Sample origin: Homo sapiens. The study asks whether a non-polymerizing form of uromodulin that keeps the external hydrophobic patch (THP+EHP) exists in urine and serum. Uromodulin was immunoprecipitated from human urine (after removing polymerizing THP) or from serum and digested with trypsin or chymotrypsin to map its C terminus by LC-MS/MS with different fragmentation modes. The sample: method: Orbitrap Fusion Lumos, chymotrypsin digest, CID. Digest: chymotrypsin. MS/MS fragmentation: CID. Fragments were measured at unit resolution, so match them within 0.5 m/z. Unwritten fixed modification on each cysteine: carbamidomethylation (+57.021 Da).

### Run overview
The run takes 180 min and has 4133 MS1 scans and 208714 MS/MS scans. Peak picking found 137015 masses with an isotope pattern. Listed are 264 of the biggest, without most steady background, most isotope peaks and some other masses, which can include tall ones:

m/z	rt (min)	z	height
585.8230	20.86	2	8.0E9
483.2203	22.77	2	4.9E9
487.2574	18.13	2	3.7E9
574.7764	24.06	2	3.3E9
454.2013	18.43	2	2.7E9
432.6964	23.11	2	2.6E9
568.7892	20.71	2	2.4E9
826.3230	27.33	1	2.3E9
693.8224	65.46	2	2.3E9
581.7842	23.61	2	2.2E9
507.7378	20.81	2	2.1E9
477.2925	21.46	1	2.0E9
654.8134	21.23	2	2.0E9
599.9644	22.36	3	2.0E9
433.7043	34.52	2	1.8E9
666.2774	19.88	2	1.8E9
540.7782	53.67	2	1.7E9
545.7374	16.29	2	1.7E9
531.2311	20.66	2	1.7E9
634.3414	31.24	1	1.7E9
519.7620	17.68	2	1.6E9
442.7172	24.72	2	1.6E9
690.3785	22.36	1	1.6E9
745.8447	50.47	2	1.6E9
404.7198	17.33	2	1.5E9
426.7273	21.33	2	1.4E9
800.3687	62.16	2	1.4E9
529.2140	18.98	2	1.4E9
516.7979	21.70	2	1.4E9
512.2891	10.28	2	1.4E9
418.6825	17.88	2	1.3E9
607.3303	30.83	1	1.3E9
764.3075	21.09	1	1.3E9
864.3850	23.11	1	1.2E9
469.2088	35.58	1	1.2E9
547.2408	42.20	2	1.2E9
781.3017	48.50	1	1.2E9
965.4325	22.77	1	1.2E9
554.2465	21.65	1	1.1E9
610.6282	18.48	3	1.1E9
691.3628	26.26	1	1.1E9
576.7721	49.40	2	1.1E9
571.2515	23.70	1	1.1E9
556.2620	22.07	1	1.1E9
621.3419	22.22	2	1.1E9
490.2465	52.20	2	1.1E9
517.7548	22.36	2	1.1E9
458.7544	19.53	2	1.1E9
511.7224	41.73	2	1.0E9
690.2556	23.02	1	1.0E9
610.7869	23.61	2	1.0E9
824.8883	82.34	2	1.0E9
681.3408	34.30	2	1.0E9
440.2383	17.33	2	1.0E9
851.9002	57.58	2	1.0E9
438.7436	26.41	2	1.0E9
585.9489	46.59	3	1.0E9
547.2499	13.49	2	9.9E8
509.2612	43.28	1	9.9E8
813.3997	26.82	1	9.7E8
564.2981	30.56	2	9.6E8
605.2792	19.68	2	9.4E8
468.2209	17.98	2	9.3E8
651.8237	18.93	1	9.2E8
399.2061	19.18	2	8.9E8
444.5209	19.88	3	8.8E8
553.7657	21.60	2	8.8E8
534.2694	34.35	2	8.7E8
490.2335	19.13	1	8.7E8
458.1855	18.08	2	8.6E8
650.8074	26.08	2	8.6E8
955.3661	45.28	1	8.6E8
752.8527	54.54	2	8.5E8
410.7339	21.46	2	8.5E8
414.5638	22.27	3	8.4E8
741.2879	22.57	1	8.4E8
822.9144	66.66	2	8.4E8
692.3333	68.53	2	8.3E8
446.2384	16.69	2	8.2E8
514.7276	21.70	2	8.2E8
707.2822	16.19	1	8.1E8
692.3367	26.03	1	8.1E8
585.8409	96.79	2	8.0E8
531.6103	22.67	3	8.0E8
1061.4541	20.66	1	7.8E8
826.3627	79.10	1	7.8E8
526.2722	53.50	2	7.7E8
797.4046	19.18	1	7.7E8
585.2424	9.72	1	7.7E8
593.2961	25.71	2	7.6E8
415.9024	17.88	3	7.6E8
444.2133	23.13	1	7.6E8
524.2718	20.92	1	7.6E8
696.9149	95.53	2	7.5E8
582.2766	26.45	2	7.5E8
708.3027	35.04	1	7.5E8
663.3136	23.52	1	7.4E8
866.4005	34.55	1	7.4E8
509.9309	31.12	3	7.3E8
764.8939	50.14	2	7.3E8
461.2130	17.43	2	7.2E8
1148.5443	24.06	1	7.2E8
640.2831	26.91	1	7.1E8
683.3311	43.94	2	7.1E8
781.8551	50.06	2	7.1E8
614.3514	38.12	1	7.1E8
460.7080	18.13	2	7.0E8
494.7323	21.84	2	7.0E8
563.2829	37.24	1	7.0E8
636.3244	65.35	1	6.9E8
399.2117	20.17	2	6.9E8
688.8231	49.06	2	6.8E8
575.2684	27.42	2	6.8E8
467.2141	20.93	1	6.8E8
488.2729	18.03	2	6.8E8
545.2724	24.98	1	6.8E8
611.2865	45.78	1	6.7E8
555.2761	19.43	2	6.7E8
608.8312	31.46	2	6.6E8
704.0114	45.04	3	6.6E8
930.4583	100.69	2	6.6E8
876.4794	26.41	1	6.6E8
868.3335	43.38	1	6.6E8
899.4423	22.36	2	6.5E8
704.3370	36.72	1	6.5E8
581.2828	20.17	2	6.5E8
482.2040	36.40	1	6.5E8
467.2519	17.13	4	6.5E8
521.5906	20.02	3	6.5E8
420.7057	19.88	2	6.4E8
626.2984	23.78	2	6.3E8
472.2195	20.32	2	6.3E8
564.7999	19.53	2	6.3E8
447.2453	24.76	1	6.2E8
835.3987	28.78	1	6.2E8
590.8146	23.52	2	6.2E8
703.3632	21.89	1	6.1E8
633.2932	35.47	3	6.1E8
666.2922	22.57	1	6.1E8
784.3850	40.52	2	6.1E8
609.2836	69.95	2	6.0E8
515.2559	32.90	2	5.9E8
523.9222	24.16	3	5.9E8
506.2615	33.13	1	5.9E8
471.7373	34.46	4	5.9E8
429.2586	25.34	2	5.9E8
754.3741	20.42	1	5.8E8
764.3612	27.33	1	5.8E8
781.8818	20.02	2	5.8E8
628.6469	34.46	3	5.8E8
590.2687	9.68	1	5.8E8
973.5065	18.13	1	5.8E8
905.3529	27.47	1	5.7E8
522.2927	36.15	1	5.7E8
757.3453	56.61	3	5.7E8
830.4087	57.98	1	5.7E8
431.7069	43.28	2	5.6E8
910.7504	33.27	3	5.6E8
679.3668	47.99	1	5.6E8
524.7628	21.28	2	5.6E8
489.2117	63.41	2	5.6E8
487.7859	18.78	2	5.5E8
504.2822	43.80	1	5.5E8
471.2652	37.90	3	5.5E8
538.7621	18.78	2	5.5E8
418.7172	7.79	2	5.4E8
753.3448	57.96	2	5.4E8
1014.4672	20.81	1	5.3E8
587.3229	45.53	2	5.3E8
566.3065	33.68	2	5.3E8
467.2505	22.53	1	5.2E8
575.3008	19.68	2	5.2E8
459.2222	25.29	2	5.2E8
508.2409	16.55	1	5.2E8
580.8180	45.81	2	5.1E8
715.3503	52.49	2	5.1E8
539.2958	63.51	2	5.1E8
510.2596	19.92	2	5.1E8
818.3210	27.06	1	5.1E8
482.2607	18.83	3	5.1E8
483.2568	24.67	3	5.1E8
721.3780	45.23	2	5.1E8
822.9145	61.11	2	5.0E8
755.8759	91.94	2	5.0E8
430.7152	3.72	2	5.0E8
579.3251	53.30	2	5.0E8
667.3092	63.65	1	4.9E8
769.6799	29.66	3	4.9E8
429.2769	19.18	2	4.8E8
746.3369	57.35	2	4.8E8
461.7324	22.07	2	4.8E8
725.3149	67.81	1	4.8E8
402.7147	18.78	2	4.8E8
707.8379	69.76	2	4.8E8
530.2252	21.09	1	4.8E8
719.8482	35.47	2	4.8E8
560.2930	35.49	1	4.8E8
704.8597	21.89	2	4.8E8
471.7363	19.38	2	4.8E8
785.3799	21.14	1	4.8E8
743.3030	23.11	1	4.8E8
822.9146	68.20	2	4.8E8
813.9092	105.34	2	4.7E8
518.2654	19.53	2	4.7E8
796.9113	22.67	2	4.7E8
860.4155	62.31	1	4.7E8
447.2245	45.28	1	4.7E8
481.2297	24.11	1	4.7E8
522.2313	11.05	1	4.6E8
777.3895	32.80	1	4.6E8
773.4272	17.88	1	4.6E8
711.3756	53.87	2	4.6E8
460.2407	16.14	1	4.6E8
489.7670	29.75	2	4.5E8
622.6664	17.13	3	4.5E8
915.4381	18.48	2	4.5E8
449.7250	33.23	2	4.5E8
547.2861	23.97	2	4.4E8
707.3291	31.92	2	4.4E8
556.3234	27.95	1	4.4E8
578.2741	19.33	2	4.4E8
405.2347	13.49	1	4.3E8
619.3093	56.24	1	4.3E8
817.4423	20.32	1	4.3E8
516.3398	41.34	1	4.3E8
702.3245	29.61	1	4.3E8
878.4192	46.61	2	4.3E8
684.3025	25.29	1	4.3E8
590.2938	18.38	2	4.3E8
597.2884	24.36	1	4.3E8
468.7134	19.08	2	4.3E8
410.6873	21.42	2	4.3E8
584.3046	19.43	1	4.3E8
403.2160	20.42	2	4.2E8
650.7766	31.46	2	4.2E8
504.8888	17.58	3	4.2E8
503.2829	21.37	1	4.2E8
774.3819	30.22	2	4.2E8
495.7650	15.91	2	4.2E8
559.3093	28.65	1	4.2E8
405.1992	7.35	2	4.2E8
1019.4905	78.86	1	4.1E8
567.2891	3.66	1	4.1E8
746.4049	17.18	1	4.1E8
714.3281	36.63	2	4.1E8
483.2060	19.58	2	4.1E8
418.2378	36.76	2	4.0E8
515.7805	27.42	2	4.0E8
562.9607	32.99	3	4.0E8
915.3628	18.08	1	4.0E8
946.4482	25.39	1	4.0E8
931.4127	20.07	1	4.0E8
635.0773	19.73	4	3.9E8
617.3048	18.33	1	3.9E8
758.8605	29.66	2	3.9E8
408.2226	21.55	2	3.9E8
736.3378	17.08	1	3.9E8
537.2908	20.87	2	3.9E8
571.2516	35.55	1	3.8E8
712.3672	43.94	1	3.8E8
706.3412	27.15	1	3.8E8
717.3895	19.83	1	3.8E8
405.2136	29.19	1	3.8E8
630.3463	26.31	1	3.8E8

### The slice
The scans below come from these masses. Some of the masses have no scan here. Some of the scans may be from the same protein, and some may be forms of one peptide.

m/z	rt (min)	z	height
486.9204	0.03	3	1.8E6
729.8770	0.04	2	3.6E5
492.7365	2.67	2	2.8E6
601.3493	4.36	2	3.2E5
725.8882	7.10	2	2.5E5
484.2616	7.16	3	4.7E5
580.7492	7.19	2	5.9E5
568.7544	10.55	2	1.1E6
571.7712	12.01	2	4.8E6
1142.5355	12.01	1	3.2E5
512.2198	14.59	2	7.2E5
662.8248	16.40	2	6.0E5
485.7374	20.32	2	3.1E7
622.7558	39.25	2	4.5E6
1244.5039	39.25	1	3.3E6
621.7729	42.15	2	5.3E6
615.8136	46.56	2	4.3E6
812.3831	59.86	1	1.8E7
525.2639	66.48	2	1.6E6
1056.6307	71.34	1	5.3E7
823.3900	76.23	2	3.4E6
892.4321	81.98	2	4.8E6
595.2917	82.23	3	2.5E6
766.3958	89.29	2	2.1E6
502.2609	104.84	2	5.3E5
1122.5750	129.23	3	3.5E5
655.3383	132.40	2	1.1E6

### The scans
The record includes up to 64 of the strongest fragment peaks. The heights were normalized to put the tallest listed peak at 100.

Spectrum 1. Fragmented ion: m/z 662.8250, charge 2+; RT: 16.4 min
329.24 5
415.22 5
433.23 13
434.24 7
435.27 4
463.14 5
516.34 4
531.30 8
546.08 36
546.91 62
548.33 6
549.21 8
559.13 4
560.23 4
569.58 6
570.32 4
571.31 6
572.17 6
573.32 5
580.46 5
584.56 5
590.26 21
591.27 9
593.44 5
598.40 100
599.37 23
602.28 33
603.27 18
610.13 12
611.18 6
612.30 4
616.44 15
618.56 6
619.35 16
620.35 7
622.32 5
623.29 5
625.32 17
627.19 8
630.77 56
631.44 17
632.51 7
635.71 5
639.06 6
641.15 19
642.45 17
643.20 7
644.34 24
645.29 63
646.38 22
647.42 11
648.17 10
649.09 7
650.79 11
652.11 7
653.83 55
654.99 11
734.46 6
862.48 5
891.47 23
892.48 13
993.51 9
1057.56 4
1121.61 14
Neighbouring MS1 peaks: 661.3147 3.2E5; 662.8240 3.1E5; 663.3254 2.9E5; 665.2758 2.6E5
Best hit: SM(ox)EVKSSVEKQG
Certainty: almost certain
Alternatives: nothing close
Fragment ions:
463.14	b4
546.08	y10(2+)
619.35	y11(2+)
625.32	b11(2+)
653.83	precursor-18(2+)
734.46	y7
862.48	y8
993.51	b9
1121.61	b10

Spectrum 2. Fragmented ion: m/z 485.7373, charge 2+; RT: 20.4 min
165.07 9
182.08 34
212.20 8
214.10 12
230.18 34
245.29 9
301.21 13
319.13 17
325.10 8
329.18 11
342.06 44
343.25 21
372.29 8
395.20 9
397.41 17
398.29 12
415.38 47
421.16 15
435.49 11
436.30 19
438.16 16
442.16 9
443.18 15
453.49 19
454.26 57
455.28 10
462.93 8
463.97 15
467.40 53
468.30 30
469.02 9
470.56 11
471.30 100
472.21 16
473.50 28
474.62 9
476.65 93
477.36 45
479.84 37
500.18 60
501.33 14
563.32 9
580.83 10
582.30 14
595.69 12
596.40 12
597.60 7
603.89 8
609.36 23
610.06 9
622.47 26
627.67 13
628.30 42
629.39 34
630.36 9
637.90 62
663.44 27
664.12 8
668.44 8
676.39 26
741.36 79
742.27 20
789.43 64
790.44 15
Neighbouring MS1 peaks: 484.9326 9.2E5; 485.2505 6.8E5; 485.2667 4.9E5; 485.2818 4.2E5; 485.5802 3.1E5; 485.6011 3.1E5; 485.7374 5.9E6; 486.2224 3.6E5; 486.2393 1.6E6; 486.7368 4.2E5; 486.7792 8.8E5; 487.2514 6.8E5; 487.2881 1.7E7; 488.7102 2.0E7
Best hit: TKIQGTCY
Certainty: almost certain
Alternatives: nothing close
Fragment ions:
182.08	y1
212.20	b2-18
230.18	b2
342.06	y2
343.25	b3
443.18	y3
471.30	b4
472.21	b4+i
476.65	precursor-18(2+)
500.18	y4
501.33	y4+i
628.30	y5
741.36	y6
742.27	y6+i
789.43	b7
790.44	b7+i

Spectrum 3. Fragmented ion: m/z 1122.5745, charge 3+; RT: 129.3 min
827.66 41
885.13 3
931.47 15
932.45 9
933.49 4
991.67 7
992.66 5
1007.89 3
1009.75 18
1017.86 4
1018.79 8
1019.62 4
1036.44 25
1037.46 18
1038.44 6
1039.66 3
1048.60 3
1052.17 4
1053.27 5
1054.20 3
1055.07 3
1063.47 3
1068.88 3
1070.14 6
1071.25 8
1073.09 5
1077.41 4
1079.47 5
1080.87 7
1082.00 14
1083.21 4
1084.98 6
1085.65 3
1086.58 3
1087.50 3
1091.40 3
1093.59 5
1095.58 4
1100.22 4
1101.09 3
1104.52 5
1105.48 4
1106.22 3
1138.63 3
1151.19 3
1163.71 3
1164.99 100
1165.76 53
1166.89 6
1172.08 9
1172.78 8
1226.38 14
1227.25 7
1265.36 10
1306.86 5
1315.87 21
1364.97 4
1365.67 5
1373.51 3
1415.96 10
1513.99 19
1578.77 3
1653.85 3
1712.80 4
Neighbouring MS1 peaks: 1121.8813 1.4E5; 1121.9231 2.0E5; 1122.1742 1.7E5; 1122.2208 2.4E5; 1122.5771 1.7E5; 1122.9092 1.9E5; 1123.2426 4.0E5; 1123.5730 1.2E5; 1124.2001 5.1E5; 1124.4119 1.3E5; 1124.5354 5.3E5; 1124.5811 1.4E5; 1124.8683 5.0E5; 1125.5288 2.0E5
Best hit: LPEPVTVTWN(deam)SGTLTN(deam)GVRTFPSVRQSSGLY
Certainty: highly likely
Alternatives: nothing close
Fragment ions:
827.66	y15(2+)
885.13	y16(2+)
1009.75	y28(3+)
1071.25	y20(2+)
1093.59	y10
1138.63	b10
1172.08	y22(2+)
1265.36	y23(2+)
1315.87	y24(2+)
1415.96	y26(2+)
1513.99	y28(2+)
1653.85	y15
1712.80	b16

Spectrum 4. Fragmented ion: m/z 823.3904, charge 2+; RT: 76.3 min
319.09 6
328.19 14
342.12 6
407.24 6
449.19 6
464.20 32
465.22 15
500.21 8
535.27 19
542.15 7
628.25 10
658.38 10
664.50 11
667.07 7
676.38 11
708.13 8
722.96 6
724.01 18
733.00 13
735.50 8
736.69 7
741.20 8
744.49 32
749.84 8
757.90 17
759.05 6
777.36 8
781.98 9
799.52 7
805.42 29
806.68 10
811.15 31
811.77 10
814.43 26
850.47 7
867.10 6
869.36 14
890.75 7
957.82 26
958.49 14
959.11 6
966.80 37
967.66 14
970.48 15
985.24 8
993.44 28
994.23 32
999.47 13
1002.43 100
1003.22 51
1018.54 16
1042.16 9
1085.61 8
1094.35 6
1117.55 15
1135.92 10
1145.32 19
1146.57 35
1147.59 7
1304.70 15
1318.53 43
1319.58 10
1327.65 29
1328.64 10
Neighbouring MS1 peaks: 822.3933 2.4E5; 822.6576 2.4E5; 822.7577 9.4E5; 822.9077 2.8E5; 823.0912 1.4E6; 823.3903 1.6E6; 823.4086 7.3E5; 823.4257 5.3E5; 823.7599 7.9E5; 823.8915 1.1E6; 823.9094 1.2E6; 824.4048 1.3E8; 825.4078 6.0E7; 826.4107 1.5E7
Relative to scan 2, the neutral mass is about 675.31 Da heavier. The peaks in common include scan 2's y2, y4, y5 and y6. Shifted by that mass: that scan's b3 to 1018.54 (b9 here), b4 to 1146.57 (b10 here).
Best hit: SACPIFTKIQGTCY
Certainty: almost certain
Alternatives: nothing close
Fragment ions:
319.09	b3
342.12	y2
500.21	y4
628.25	y5
658.38	b6-18
664.50	y11(2+)
676.38	b6
733.00	b13(2+)
735.50	y12-18(2+)
741.20	y6
744.49	y12(2+)
777.36	b7
814.43	precursor-18(2+)
869.36	y7
970.48	y8
1018.54	b9
1117.55	y9
1146.57	b10
1147.59	b10+i
1304.70	b12
1327.65	y11
1328.64	y11+i

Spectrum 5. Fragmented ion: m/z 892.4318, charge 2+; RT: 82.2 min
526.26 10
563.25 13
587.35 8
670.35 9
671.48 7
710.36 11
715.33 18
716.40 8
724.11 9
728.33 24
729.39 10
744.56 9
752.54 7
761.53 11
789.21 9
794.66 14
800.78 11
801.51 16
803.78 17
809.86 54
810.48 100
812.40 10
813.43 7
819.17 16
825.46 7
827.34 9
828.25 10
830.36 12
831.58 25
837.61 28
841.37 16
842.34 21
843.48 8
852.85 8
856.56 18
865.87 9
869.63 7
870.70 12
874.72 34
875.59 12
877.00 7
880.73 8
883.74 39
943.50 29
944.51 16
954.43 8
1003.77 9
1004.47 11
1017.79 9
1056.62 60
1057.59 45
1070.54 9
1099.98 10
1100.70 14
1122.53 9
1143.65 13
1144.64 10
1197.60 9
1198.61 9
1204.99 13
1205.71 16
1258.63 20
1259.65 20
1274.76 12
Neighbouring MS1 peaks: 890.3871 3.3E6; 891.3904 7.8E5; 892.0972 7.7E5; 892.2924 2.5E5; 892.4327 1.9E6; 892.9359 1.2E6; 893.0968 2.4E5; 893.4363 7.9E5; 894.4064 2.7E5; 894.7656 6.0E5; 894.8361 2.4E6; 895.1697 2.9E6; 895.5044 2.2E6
Best hit: KTDLEKDIISDTSGDF
Certainty: almost certain
Alternatives: nothing close
Fragment ions:
526.26	y5
587.35	b5
715.33	b6
716.40	b6+i
728.33	y7
729.39	y7+i
752.54	b14(2+)
809.86	b15(2+)
812.40	b7-18
830.36	b7
841.37	y8
883.74	precursor-18(2+)
943.50	b8
944.51	b8+i
954.43	y9
1056.62	b9
1057.59	b9+i
1143.65	b10
1144.64	b10+i
1197.60	y11
1258.63	b11

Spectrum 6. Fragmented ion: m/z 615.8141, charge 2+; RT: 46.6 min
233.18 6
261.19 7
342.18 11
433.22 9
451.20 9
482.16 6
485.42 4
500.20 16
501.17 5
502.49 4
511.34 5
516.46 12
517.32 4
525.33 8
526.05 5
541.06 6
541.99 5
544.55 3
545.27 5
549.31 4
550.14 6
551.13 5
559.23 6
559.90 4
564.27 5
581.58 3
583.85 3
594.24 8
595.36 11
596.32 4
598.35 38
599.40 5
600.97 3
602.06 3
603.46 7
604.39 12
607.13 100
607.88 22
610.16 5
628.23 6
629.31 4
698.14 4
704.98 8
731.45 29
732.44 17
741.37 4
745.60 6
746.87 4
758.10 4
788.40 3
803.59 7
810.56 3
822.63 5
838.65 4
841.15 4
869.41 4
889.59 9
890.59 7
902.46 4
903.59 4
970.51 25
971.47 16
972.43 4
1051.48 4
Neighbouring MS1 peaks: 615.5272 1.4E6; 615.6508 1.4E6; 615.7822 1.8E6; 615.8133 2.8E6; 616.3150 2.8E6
Relative to scan 2, the neutral mass is about 260.15 Da heavier. Shared peaks include scan 2's y2, y4, y5 and y6. Shifted by that mass: scan 2's b3 to 603.46 (b5 here), b4 to 731.45 (b6 here).
Best hit: IFTKIQGTCY
Certainty: almost certain
Alternatives: nothing close
Fragment ions:
233.18	a2
261.19	b2
342.18	y2
482.16	y4-18
500.20	y4
501.17	y4+i
516.46	b9-18(2+)
603.46	b5
607.13	precursor-18(2+)
628.23	y5
731.45	b6
732.44	b6+i
741.37	y6
869.41	y7
889.59	b8
970.51	y8
971.47	y8+i

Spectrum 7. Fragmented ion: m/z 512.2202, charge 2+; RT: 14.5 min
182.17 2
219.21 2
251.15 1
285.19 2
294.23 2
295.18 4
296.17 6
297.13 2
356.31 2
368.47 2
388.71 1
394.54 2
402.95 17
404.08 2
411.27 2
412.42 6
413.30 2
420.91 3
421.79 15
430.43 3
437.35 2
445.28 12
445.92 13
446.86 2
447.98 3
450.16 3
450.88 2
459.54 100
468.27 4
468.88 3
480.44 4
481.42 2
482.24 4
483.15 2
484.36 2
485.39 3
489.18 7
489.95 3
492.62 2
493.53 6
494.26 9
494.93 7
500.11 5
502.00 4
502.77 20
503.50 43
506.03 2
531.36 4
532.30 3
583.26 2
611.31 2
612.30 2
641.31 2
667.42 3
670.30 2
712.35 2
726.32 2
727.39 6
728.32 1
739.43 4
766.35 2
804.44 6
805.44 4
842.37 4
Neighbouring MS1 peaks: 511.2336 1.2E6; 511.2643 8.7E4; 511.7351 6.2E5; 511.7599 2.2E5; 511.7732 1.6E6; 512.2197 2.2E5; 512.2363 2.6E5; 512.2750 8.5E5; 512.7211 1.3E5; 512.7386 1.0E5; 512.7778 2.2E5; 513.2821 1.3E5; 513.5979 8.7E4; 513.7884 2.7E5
Best hit: RHGMTSGDY
Certainty: almost certain
Alternatives: nothing close
Fragment ions:
421.79	b8(2+)
482.24	b4
483.15	b4+i
503.50	precursor-18(2+)
712.35	y7-18
727.39	b7
728.32	b7+i
842.37	b8

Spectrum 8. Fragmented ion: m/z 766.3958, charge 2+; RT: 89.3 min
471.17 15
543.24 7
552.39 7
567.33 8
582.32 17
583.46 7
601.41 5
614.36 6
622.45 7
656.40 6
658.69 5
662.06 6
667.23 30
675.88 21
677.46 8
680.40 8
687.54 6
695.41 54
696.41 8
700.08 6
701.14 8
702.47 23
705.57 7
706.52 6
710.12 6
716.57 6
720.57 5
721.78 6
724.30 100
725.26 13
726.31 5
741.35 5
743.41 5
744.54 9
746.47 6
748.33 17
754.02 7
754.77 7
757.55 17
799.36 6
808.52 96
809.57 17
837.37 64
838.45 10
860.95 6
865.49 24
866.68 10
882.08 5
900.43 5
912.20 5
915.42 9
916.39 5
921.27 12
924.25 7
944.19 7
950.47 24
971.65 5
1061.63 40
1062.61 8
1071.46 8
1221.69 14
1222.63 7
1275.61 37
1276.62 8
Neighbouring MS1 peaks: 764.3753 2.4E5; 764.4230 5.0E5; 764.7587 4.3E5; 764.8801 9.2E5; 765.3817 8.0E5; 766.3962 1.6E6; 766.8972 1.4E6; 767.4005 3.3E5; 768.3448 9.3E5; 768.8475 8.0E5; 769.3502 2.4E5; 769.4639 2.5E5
Best hit: GAKPDLILGPVCEY
Certainty: almost certain
Alternatives: nothing close
Fragment ions:
471.17	y3
582.32	b6
583.46	b6+i
667.23	y5
675.88	b13(2+)
677.46	b7-18
695.41	b7
696.41	b7+i
702.47	y12(2+)
724.30	y6
725.26	y6+i
757.55	precursor-18(2+)
808.52	b8
809.57	b8+i
837.37	y7
838.45	y7+i
865.49	b9
866.68	b9+i
950.47	y8
1061.63	b11
1062.61	b11+i
1221.69	b12
1222.63	b12+i
1275.61	y11
1276.62	y11+i

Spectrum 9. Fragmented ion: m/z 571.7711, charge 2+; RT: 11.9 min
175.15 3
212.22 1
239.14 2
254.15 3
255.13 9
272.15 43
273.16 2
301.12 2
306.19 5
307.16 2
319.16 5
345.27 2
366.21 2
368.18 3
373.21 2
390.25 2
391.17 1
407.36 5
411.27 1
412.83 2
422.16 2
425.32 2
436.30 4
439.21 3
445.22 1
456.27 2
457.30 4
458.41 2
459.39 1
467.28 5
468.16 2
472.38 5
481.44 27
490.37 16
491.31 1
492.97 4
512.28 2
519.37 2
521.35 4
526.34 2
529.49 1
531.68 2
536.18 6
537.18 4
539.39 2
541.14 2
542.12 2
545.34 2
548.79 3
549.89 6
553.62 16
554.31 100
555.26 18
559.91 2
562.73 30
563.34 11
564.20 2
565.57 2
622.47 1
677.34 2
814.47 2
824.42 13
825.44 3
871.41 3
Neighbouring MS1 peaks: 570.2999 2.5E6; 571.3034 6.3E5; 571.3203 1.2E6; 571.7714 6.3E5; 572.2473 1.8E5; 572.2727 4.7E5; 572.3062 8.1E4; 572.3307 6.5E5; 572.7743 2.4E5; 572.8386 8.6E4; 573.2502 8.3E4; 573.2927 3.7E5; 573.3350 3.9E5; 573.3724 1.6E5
Best hit: TGLGHRSDHY
Certainty: almost certain
Alternatives: nothing close
Fragment ions:
254.15	b3-18
255.13	b3-17
272.15	b3
319.16	y2
436.30	y7(2+)
481.44	b9(2+)
492.97	y8(2+)
562.73	precursor-18(2+)
677.34	y5
824.42	b8
825.44	b8+i
871.41	y7

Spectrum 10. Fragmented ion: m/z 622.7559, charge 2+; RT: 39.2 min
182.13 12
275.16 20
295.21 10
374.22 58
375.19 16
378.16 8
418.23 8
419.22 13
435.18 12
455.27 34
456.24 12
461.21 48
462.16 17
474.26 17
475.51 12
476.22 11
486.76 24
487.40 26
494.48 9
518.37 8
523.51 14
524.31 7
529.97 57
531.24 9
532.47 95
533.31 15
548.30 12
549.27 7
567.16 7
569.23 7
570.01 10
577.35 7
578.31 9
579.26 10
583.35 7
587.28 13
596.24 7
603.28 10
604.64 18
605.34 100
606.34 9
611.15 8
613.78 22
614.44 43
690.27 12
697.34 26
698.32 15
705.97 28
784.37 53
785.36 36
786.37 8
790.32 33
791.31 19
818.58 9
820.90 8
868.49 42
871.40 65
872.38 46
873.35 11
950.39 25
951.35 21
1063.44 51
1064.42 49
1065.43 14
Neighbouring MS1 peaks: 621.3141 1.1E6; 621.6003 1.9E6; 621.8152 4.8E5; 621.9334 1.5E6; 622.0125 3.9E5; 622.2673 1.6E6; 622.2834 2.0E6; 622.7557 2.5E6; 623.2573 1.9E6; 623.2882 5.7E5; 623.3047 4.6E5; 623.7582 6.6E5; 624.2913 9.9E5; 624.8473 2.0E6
Best hit: NCVSSGGQCLY
Certainty: almost certain
Alternatives: nothing close
Fragment ions:
182.13	y1
275.16	b2
295.21	y2
374.22	b3
375.19	b3+i
455.27	y3
456.24	y3+i
461.21	b4
462.16	b4+i
531.24	b5-17
548.30	b5
577.35	a6
583.35	y4
587.28	b6-18
605.34	b6
606.34	b6+i
613.78	precursor-18(2+)
697.34	y6
698.32	y6+i
784.37	y7
790.32	b8
791.31	b8+i
871.40	y8
872.38	y8+i
950.39	b9
1063.44	b10

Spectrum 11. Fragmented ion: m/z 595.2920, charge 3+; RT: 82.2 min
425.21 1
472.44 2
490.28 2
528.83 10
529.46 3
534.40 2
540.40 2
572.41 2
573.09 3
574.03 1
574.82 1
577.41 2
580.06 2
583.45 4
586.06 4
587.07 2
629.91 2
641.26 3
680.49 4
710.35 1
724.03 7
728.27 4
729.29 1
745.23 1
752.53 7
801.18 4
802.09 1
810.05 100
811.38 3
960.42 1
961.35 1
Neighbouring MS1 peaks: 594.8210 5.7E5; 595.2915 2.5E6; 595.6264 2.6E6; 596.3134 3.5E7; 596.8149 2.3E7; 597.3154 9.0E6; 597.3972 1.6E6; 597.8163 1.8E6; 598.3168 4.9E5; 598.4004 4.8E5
Same neutral mass as scan 5, at another charge and at about the same time. Shared peaks include scan 5's b14(2+), b15(2+) and y7.
Best hit: KTDLEKDIISDTSGDF
Certainty: almost certain
Alternatives: nothing close
Fragment ions:
472.44	b8(2+)
528.83	b9(2+)
572.41	b10(2+)
641.26	y6
680.49	b12(2+)
724.03	b13(2+)
728.27	y7
729.29	y7+i
752.53	b14(2+)
810.05	b15(2+)

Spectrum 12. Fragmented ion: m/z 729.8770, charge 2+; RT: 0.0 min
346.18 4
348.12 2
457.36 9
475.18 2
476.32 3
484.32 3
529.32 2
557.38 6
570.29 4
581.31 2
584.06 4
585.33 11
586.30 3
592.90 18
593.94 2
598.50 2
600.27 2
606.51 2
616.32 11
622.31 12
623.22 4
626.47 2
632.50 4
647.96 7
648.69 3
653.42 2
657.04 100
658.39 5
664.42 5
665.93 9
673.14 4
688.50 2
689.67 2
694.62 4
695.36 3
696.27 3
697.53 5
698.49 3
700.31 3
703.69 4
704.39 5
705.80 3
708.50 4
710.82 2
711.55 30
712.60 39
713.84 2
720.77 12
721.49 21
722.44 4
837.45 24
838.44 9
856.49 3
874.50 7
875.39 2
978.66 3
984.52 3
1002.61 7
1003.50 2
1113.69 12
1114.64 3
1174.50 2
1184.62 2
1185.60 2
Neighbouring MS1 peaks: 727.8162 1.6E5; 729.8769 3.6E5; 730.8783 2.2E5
Best hit: KRGDKHDFEAKQ
Certainty: almost certain
Alternatives: nothing close
Fragment ions:
346.18	y3
457.36	b4
585.33	b5
586.30	b5+i
592.90	b10(2+)
622.31	y5
623.22	y5+i
657.04	b11(2+) or y11-18(2+)
665.93	y11(2+)
704.39	b6-18
720.77	precursor-18(2+)
837.45	b7
838.44	b7+i
856.49	y7-18
874.50	y7
875.39	y7+i
1002.61	y8
1003.50	y8+i
1113.69	b9
1114.64	b9+i
1174.50	y10
1184.62	b10

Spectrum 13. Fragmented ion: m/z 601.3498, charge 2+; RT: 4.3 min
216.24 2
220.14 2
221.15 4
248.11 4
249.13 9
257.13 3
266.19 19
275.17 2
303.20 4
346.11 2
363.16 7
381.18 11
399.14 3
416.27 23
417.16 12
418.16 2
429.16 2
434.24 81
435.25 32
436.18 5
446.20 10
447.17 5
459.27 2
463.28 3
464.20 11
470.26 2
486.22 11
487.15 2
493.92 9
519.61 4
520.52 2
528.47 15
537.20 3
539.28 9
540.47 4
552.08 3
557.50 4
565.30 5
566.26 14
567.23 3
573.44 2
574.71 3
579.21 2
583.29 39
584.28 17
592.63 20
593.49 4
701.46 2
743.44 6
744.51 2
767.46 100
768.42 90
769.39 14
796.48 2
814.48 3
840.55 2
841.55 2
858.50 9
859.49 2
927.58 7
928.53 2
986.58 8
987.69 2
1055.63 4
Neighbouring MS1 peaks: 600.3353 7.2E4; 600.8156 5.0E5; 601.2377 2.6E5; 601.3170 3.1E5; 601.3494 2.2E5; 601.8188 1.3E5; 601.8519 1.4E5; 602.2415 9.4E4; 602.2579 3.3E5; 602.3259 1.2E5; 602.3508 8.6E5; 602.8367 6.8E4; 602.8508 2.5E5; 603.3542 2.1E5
Best hit: SKKDGGKIIQQ
Certainty: highly likely
Alternatives: nothing close
Fragment ions:
216.24	b2
257.13	y2-18
275.17	y2
459.27	b4
493.92	y9(2+)
528.47	b10(2+)
573.44	b6
592.63	precursor-18(2+)
701.46	b7
743.44	y7
744.51	y7+i
796.48	b8-18
814.48	b8
840.55	y8-18
858.50	y8
859.49	y8+i
927.58	b9
928.53	b9+i
986.58	y9
987.69	y9+i
1055.63	b10

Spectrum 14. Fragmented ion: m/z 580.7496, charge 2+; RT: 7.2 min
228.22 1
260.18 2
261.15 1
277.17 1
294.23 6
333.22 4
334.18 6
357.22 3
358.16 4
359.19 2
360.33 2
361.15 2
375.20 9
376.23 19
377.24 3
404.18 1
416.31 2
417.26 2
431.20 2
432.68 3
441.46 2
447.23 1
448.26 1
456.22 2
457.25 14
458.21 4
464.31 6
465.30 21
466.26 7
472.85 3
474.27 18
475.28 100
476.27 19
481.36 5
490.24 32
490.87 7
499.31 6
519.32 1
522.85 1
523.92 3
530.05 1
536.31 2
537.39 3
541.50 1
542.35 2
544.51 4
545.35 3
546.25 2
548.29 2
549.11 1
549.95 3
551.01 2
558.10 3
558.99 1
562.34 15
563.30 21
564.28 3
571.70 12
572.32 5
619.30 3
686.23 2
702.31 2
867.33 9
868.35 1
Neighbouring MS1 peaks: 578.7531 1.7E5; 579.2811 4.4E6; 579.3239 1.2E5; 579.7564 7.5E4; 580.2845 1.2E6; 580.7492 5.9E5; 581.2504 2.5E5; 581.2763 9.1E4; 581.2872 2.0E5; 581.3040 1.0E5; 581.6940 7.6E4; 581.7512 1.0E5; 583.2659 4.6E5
Best hit: HRHGMTSGDY
Certainty: almost certain
Alternatives: nothing close
Fragment ions:
294.23	b2
490.24	b9(2+)
571.70	precursor-18(2+)
619.30	b5
867.33	y8
868.35	y8+i

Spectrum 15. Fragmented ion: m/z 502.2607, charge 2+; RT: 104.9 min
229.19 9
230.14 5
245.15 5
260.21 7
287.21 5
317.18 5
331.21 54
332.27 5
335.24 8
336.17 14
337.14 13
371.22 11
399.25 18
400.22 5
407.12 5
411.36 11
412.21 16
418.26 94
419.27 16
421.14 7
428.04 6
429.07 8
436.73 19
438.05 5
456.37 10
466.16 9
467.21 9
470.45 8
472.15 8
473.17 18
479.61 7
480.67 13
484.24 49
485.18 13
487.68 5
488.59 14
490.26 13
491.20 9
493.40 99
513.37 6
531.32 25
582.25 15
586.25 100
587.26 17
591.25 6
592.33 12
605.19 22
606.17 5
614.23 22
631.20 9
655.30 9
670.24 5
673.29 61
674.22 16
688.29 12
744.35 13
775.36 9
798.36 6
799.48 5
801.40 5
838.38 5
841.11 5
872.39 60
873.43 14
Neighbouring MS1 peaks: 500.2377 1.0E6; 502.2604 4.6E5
Best hit: DLPM(ox)LSAGAL
Certainty: almost certain
Alternatives: nothing close
Fragment ions:
229.19	b2
260.21	y3
331.21	y4
418.26	y5
419.27	y5+i
473.17	b4
493.40	precursor-18(2+)
513.37	y6-18
531.32	y6
586.25	b5
587.26	b5+i
655.30	b6-18
673.29	b6
674.22	b6+i
744.35	b7
775.36	y8
801.40	b8
872.39	b9
873.43	b9+i

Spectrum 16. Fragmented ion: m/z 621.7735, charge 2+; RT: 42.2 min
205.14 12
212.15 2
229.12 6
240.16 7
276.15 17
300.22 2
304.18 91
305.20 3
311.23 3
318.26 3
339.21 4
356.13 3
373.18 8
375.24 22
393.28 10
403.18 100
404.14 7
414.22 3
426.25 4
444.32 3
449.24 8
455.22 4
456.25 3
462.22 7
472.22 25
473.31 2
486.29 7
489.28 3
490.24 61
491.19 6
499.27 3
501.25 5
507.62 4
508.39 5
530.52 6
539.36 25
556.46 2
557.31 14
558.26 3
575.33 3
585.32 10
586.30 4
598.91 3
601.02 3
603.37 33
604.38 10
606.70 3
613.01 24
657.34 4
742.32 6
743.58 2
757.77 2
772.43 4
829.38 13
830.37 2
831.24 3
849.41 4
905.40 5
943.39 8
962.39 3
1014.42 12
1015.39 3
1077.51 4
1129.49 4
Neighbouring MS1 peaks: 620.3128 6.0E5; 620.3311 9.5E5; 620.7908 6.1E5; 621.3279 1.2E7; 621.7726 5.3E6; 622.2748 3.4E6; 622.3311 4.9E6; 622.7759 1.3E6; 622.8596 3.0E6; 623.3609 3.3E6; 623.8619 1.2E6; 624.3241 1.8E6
Best hit: IDANGDRYGDF
Certainty: almost certain
Alternatives: nothing close
Fragment ions:
229.12	b2
300.22	b3
414.22	b4
472.22	y8(2+)
501.25	y4
539.36	b10(2+)
613.01	precursor-18(2+)
657.34	y5
742.32	b7
772.43	y6
829.38	y7
830.37	y7+i
905.40	b8
943.39	y8
962.39	b9
1014.42	y9
1015.39	y9+i
1077.51	b10
1129.49	y10

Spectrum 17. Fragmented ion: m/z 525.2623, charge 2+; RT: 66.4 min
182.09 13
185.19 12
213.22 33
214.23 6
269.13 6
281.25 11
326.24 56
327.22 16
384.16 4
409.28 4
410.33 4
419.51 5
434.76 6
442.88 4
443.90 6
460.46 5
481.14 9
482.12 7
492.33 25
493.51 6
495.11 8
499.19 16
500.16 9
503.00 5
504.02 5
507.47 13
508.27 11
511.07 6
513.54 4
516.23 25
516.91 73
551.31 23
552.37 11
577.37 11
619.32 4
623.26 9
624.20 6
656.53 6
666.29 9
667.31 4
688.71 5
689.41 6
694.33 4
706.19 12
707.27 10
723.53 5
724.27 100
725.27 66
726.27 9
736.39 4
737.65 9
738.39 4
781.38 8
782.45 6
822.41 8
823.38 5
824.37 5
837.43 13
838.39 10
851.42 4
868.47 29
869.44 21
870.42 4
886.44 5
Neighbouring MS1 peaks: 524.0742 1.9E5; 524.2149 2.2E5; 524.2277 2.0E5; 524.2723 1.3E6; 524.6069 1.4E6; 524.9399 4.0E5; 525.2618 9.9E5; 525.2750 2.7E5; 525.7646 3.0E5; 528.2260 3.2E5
Best hit: VLLPQDDSY
Certainty: almost certain
Alternatives: nothing close
Fragment ions:
182.09	y1
185.19	a2
213.22	b2
269.13	y2
326.24	b3
384.16	y3
481.14	y4-18
499.19	y4
516.23	precursor-18(2+)
551.31	b5
552.37	b5+i
666.29	b6
667.31	b6+i
724.27	y6
781.38	b7
837.43	y7
851.42	b8-17
868.47	b8

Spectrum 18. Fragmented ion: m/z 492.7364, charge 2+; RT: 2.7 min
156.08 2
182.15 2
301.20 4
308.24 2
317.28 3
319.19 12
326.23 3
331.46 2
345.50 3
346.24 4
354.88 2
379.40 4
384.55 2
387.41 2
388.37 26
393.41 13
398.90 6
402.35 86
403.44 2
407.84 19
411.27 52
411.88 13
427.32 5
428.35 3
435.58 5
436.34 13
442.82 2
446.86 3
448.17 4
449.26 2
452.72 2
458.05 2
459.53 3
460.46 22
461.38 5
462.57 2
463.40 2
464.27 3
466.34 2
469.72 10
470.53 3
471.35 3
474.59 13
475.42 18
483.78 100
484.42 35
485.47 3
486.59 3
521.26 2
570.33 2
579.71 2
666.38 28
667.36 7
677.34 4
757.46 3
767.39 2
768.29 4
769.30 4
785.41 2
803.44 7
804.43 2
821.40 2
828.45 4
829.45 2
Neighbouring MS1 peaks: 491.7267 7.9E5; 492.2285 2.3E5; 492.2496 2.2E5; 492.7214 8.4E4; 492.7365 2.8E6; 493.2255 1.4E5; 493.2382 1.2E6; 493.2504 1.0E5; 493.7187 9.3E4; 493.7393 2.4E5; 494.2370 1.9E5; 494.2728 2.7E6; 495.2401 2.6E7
Relative to scan 9, this peptide measures about 158.07 Da lighter. Recurring here: scan 9's y2 and y5. Shifted by that mass, divided by the ion's charge: that scan's b8 to 666.38 (b6 here), b9(2+) to 402.35 (b7(2+) here).
Best hit: LGHRSDHY
Certainty: almost certain
Alternatives: nothing close
Fragment ions:
182.15	y1
301.20	y2-18
308.24	b3
319.19	y2
393.41	b7-18(2+)
402.35	b7(2+)
407.84	y6(2+)
436.34	y7(2+) or a4
464.27	b4
483.78	precursor-18(2+)
521.26	y4
666.38	b6
667.36	b6+i
677.34	y5
785.41	b7-18
803.44	b7
804.43	b7+i

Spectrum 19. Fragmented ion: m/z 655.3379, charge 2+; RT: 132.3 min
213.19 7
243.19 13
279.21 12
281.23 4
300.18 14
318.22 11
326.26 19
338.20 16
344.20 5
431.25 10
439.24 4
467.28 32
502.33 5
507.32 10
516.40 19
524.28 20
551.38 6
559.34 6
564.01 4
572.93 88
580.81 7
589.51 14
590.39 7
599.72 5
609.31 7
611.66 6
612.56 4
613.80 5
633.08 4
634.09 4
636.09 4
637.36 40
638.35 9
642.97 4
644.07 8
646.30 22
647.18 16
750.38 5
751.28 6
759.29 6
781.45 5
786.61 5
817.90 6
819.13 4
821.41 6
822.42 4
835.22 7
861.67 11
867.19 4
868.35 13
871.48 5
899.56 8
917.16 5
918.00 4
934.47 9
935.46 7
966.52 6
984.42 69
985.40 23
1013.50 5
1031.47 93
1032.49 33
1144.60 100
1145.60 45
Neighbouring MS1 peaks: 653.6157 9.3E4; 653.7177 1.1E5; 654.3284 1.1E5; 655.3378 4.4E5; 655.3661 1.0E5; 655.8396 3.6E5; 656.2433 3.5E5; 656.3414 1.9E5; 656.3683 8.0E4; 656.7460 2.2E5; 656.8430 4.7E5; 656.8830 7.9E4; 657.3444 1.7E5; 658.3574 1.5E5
Against scan 17, this peptide measures about 260.15 Da heavier. Recurring here: that scan's b2, b3, b5, b7 and b8. Moved by the same mass: scan 17's y4 to 759.29 (y6 here), y6 to 984.42 (y8 here).
Best hit: VLLPQDDSYLF
Certainty: almost certain
Alternatives: nothing close
Fragment ions:
213.19	b2
279.21	y2
326.26	b3
551.38	b5
646.30	precursor-18(2+)
759.29	y6
781.45	b7
868.35	b8
966.52	y8-18
984.42	y8
985.40	y8+i
1013.50	b9-18
1031.47	b9
1032.49	b9+i
1144.60	b10
1145.60	b10+i

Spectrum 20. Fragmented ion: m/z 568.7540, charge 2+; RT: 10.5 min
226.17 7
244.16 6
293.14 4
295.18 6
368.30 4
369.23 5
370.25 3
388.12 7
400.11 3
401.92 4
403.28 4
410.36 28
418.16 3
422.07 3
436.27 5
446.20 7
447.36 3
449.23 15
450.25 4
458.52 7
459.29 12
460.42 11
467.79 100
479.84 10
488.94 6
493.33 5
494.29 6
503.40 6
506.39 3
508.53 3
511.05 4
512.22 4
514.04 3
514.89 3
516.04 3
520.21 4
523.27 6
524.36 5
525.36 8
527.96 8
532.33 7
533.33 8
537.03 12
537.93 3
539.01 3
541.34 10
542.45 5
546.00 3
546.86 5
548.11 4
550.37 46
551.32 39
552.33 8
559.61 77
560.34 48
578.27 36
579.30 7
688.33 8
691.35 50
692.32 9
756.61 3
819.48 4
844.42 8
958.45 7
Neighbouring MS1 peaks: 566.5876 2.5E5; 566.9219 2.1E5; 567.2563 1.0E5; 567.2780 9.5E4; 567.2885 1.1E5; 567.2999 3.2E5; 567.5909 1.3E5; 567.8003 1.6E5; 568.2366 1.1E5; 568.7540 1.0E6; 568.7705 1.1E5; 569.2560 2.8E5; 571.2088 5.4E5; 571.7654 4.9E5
Best hit: SDDKLERNC
Certainty: almost certain
Alternatives: nothing close
Fragment ions:
293.14	y2
410.36	y6(2+)
446.20	b4
449.23	y3
450.25	y3+i
467.79	y7(2+)
479.84	b8(2+)
525.36	y8(2+)
541.34	b5-18
559.61	precursor-18(2+)
578.27	y4
579.30	y4+i
688.33	b6
691.35	y5
692.32	y5+i
819.48	y6
844.42	b7
958.45	b8

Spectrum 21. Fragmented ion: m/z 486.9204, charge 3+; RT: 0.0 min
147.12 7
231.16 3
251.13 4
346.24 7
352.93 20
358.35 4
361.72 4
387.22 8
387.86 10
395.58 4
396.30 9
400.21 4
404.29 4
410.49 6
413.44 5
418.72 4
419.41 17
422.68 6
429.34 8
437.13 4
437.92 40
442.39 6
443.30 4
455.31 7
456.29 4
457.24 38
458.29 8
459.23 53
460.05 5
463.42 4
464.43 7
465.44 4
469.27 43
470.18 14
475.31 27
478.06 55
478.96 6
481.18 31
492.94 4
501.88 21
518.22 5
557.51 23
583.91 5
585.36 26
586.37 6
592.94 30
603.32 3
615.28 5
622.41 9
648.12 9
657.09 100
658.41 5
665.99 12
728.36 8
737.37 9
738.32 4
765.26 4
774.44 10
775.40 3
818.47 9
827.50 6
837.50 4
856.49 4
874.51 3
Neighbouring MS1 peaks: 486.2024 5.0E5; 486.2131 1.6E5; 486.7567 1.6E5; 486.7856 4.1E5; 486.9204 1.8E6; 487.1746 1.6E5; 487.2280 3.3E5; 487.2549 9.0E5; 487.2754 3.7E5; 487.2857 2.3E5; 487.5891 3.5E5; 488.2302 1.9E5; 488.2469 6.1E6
The same neutral mass as scan 12, in a different charge state and at about the same time. Recurring here: scan 12's b4, b5, b7, b10(2+), y3, y5, y7 and y11(2+).
Best hit: KRGDKHDFEAKQ
Certainty: almost certain
Alternatives: nothing close
Fragment ions:
147.12	y1
346.24	y3
352.93	b6-18(2+)
361.72	b6(2+)
419.41	b7(2+)
437.92	y7(2+)
457.24	b4
475.31	y4
481.18	precursor-18(3+)
501.88	y8(2+)
557.51	b9(2+)
585.36	b5
586.37	b5+i
592.94	b10(2+)
622.41	y5
648.12	b11-18(2+)
657.09	b11(2+)
665.99	y11(2+)
737.37	y6
738.32	y6+i
837.50	b7
874.51	y7

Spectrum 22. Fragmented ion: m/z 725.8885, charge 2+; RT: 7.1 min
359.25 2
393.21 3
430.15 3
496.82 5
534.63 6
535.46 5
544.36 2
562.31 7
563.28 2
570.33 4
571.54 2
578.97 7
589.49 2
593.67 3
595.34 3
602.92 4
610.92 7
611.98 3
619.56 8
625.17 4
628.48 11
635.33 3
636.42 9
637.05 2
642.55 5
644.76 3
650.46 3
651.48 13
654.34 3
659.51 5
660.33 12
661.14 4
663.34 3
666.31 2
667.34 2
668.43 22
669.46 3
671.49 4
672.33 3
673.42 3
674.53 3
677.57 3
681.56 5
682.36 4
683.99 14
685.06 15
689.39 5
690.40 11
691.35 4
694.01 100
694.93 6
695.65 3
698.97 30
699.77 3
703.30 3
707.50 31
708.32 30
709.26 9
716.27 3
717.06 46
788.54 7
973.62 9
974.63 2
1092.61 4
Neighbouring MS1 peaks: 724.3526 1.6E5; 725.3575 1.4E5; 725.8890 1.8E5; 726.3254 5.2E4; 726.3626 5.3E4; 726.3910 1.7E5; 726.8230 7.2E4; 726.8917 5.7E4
Best hit: DSM(ox)KGKGTRDKVL
Certainty: almost certain
Alternatives: nothing close
Fragment ions:
359.25	y3
651.48	b12-18(2+)
660.33	b12(2+)
663.34	b6
668.43	y12(2+)
703.30	b7-17
717.06	precursor-18(2+)
788.54	y7
973.62	y9
974.63	y9+i
1092.61	b10

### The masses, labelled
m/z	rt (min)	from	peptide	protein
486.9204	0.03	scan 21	KRGDKHDFEAKQ	NPR3
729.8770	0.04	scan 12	KRGDKHDFEAKQ	NPR3
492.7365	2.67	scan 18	LGHRSDHY	DEFB1
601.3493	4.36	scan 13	SKKDGGKIIQQ	NPR3
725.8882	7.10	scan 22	DSM(ox)KGKGTRDKVL	ANXA2 (or a close relative)
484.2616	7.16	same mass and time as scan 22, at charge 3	DSM(ox)KGKGTRDKVL	ANXA2 (or a close relative)
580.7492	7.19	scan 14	HRHGMTSGDY	NPR3
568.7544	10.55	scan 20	SDDKLERNC	NPR3
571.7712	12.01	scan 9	TGLGHRSDHY	DEFB1
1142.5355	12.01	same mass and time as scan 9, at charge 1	TGLGHRSDHY	DEFB1
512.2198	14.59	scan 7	RHGMTSGDY	NPR3
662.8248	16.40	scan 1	SM(ox)EVKSSVEKQG	NPR3
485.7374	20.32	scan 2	TKIQGTCY	DEFB1
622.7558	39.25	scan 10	NCVSSGGQCLY	DEFB1
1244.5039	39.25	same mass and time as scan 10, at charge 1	NCVSSGGQCLY	DEFB1
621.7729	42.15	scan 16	IDANGDRYGDF	NPR3
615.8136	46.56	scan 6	IFTKIQGTCY	DEFB1
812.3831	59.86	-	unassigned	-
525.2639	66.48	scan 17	VLLPQDDSY	NPR3
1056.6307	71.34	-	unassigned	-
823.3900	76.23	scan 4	SACPIFTKIQGTCY	DEFB1
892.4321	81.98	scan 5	KTDLEKDIISDTSGDF	ANXA2 (or a close relative)
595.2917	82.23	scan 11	KTDLEKDIISDTSGDF	ANXA2 (or a close relative)
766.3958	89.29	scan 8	GAKPDLILGPVCEY	NPR3
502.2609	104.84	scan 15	DLPM(ox)LSAGAL	NPR3
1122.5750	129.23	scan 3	LPEPVTVTWN(deam)SGTLTN(deam)GVRTFPSVRQSSGLY	-
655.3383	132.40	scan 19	VLLPQDDSYLF	NPR3

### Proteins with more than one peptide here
- Scans 1, 7, 8, 12, 13, 14, 15, 16, 17, 19, 20 and 21: 11 peptides of Atrial natriuretic peptide receptor 3 (NPR3, P17342). These scans cover residues 57-67, 125-138, 151-160, 205-213, 275-284, 303-314, 336-347, 381-391 and 406-416 of its 541 residues.
- Scans 2, 4, 6, 9, 10 and 18: 6 peptides of Beta-defensin 1 (DEFB1, P60022). These scans cover residues 26-60 of its 68 residues.
- Scans 5, 11 and 22: 2 peptides of Annexin A2 (ANXA2, P07355). These scans cover residues 152-167 and 276-288 of its 339 residues. Each could also come from a close relative.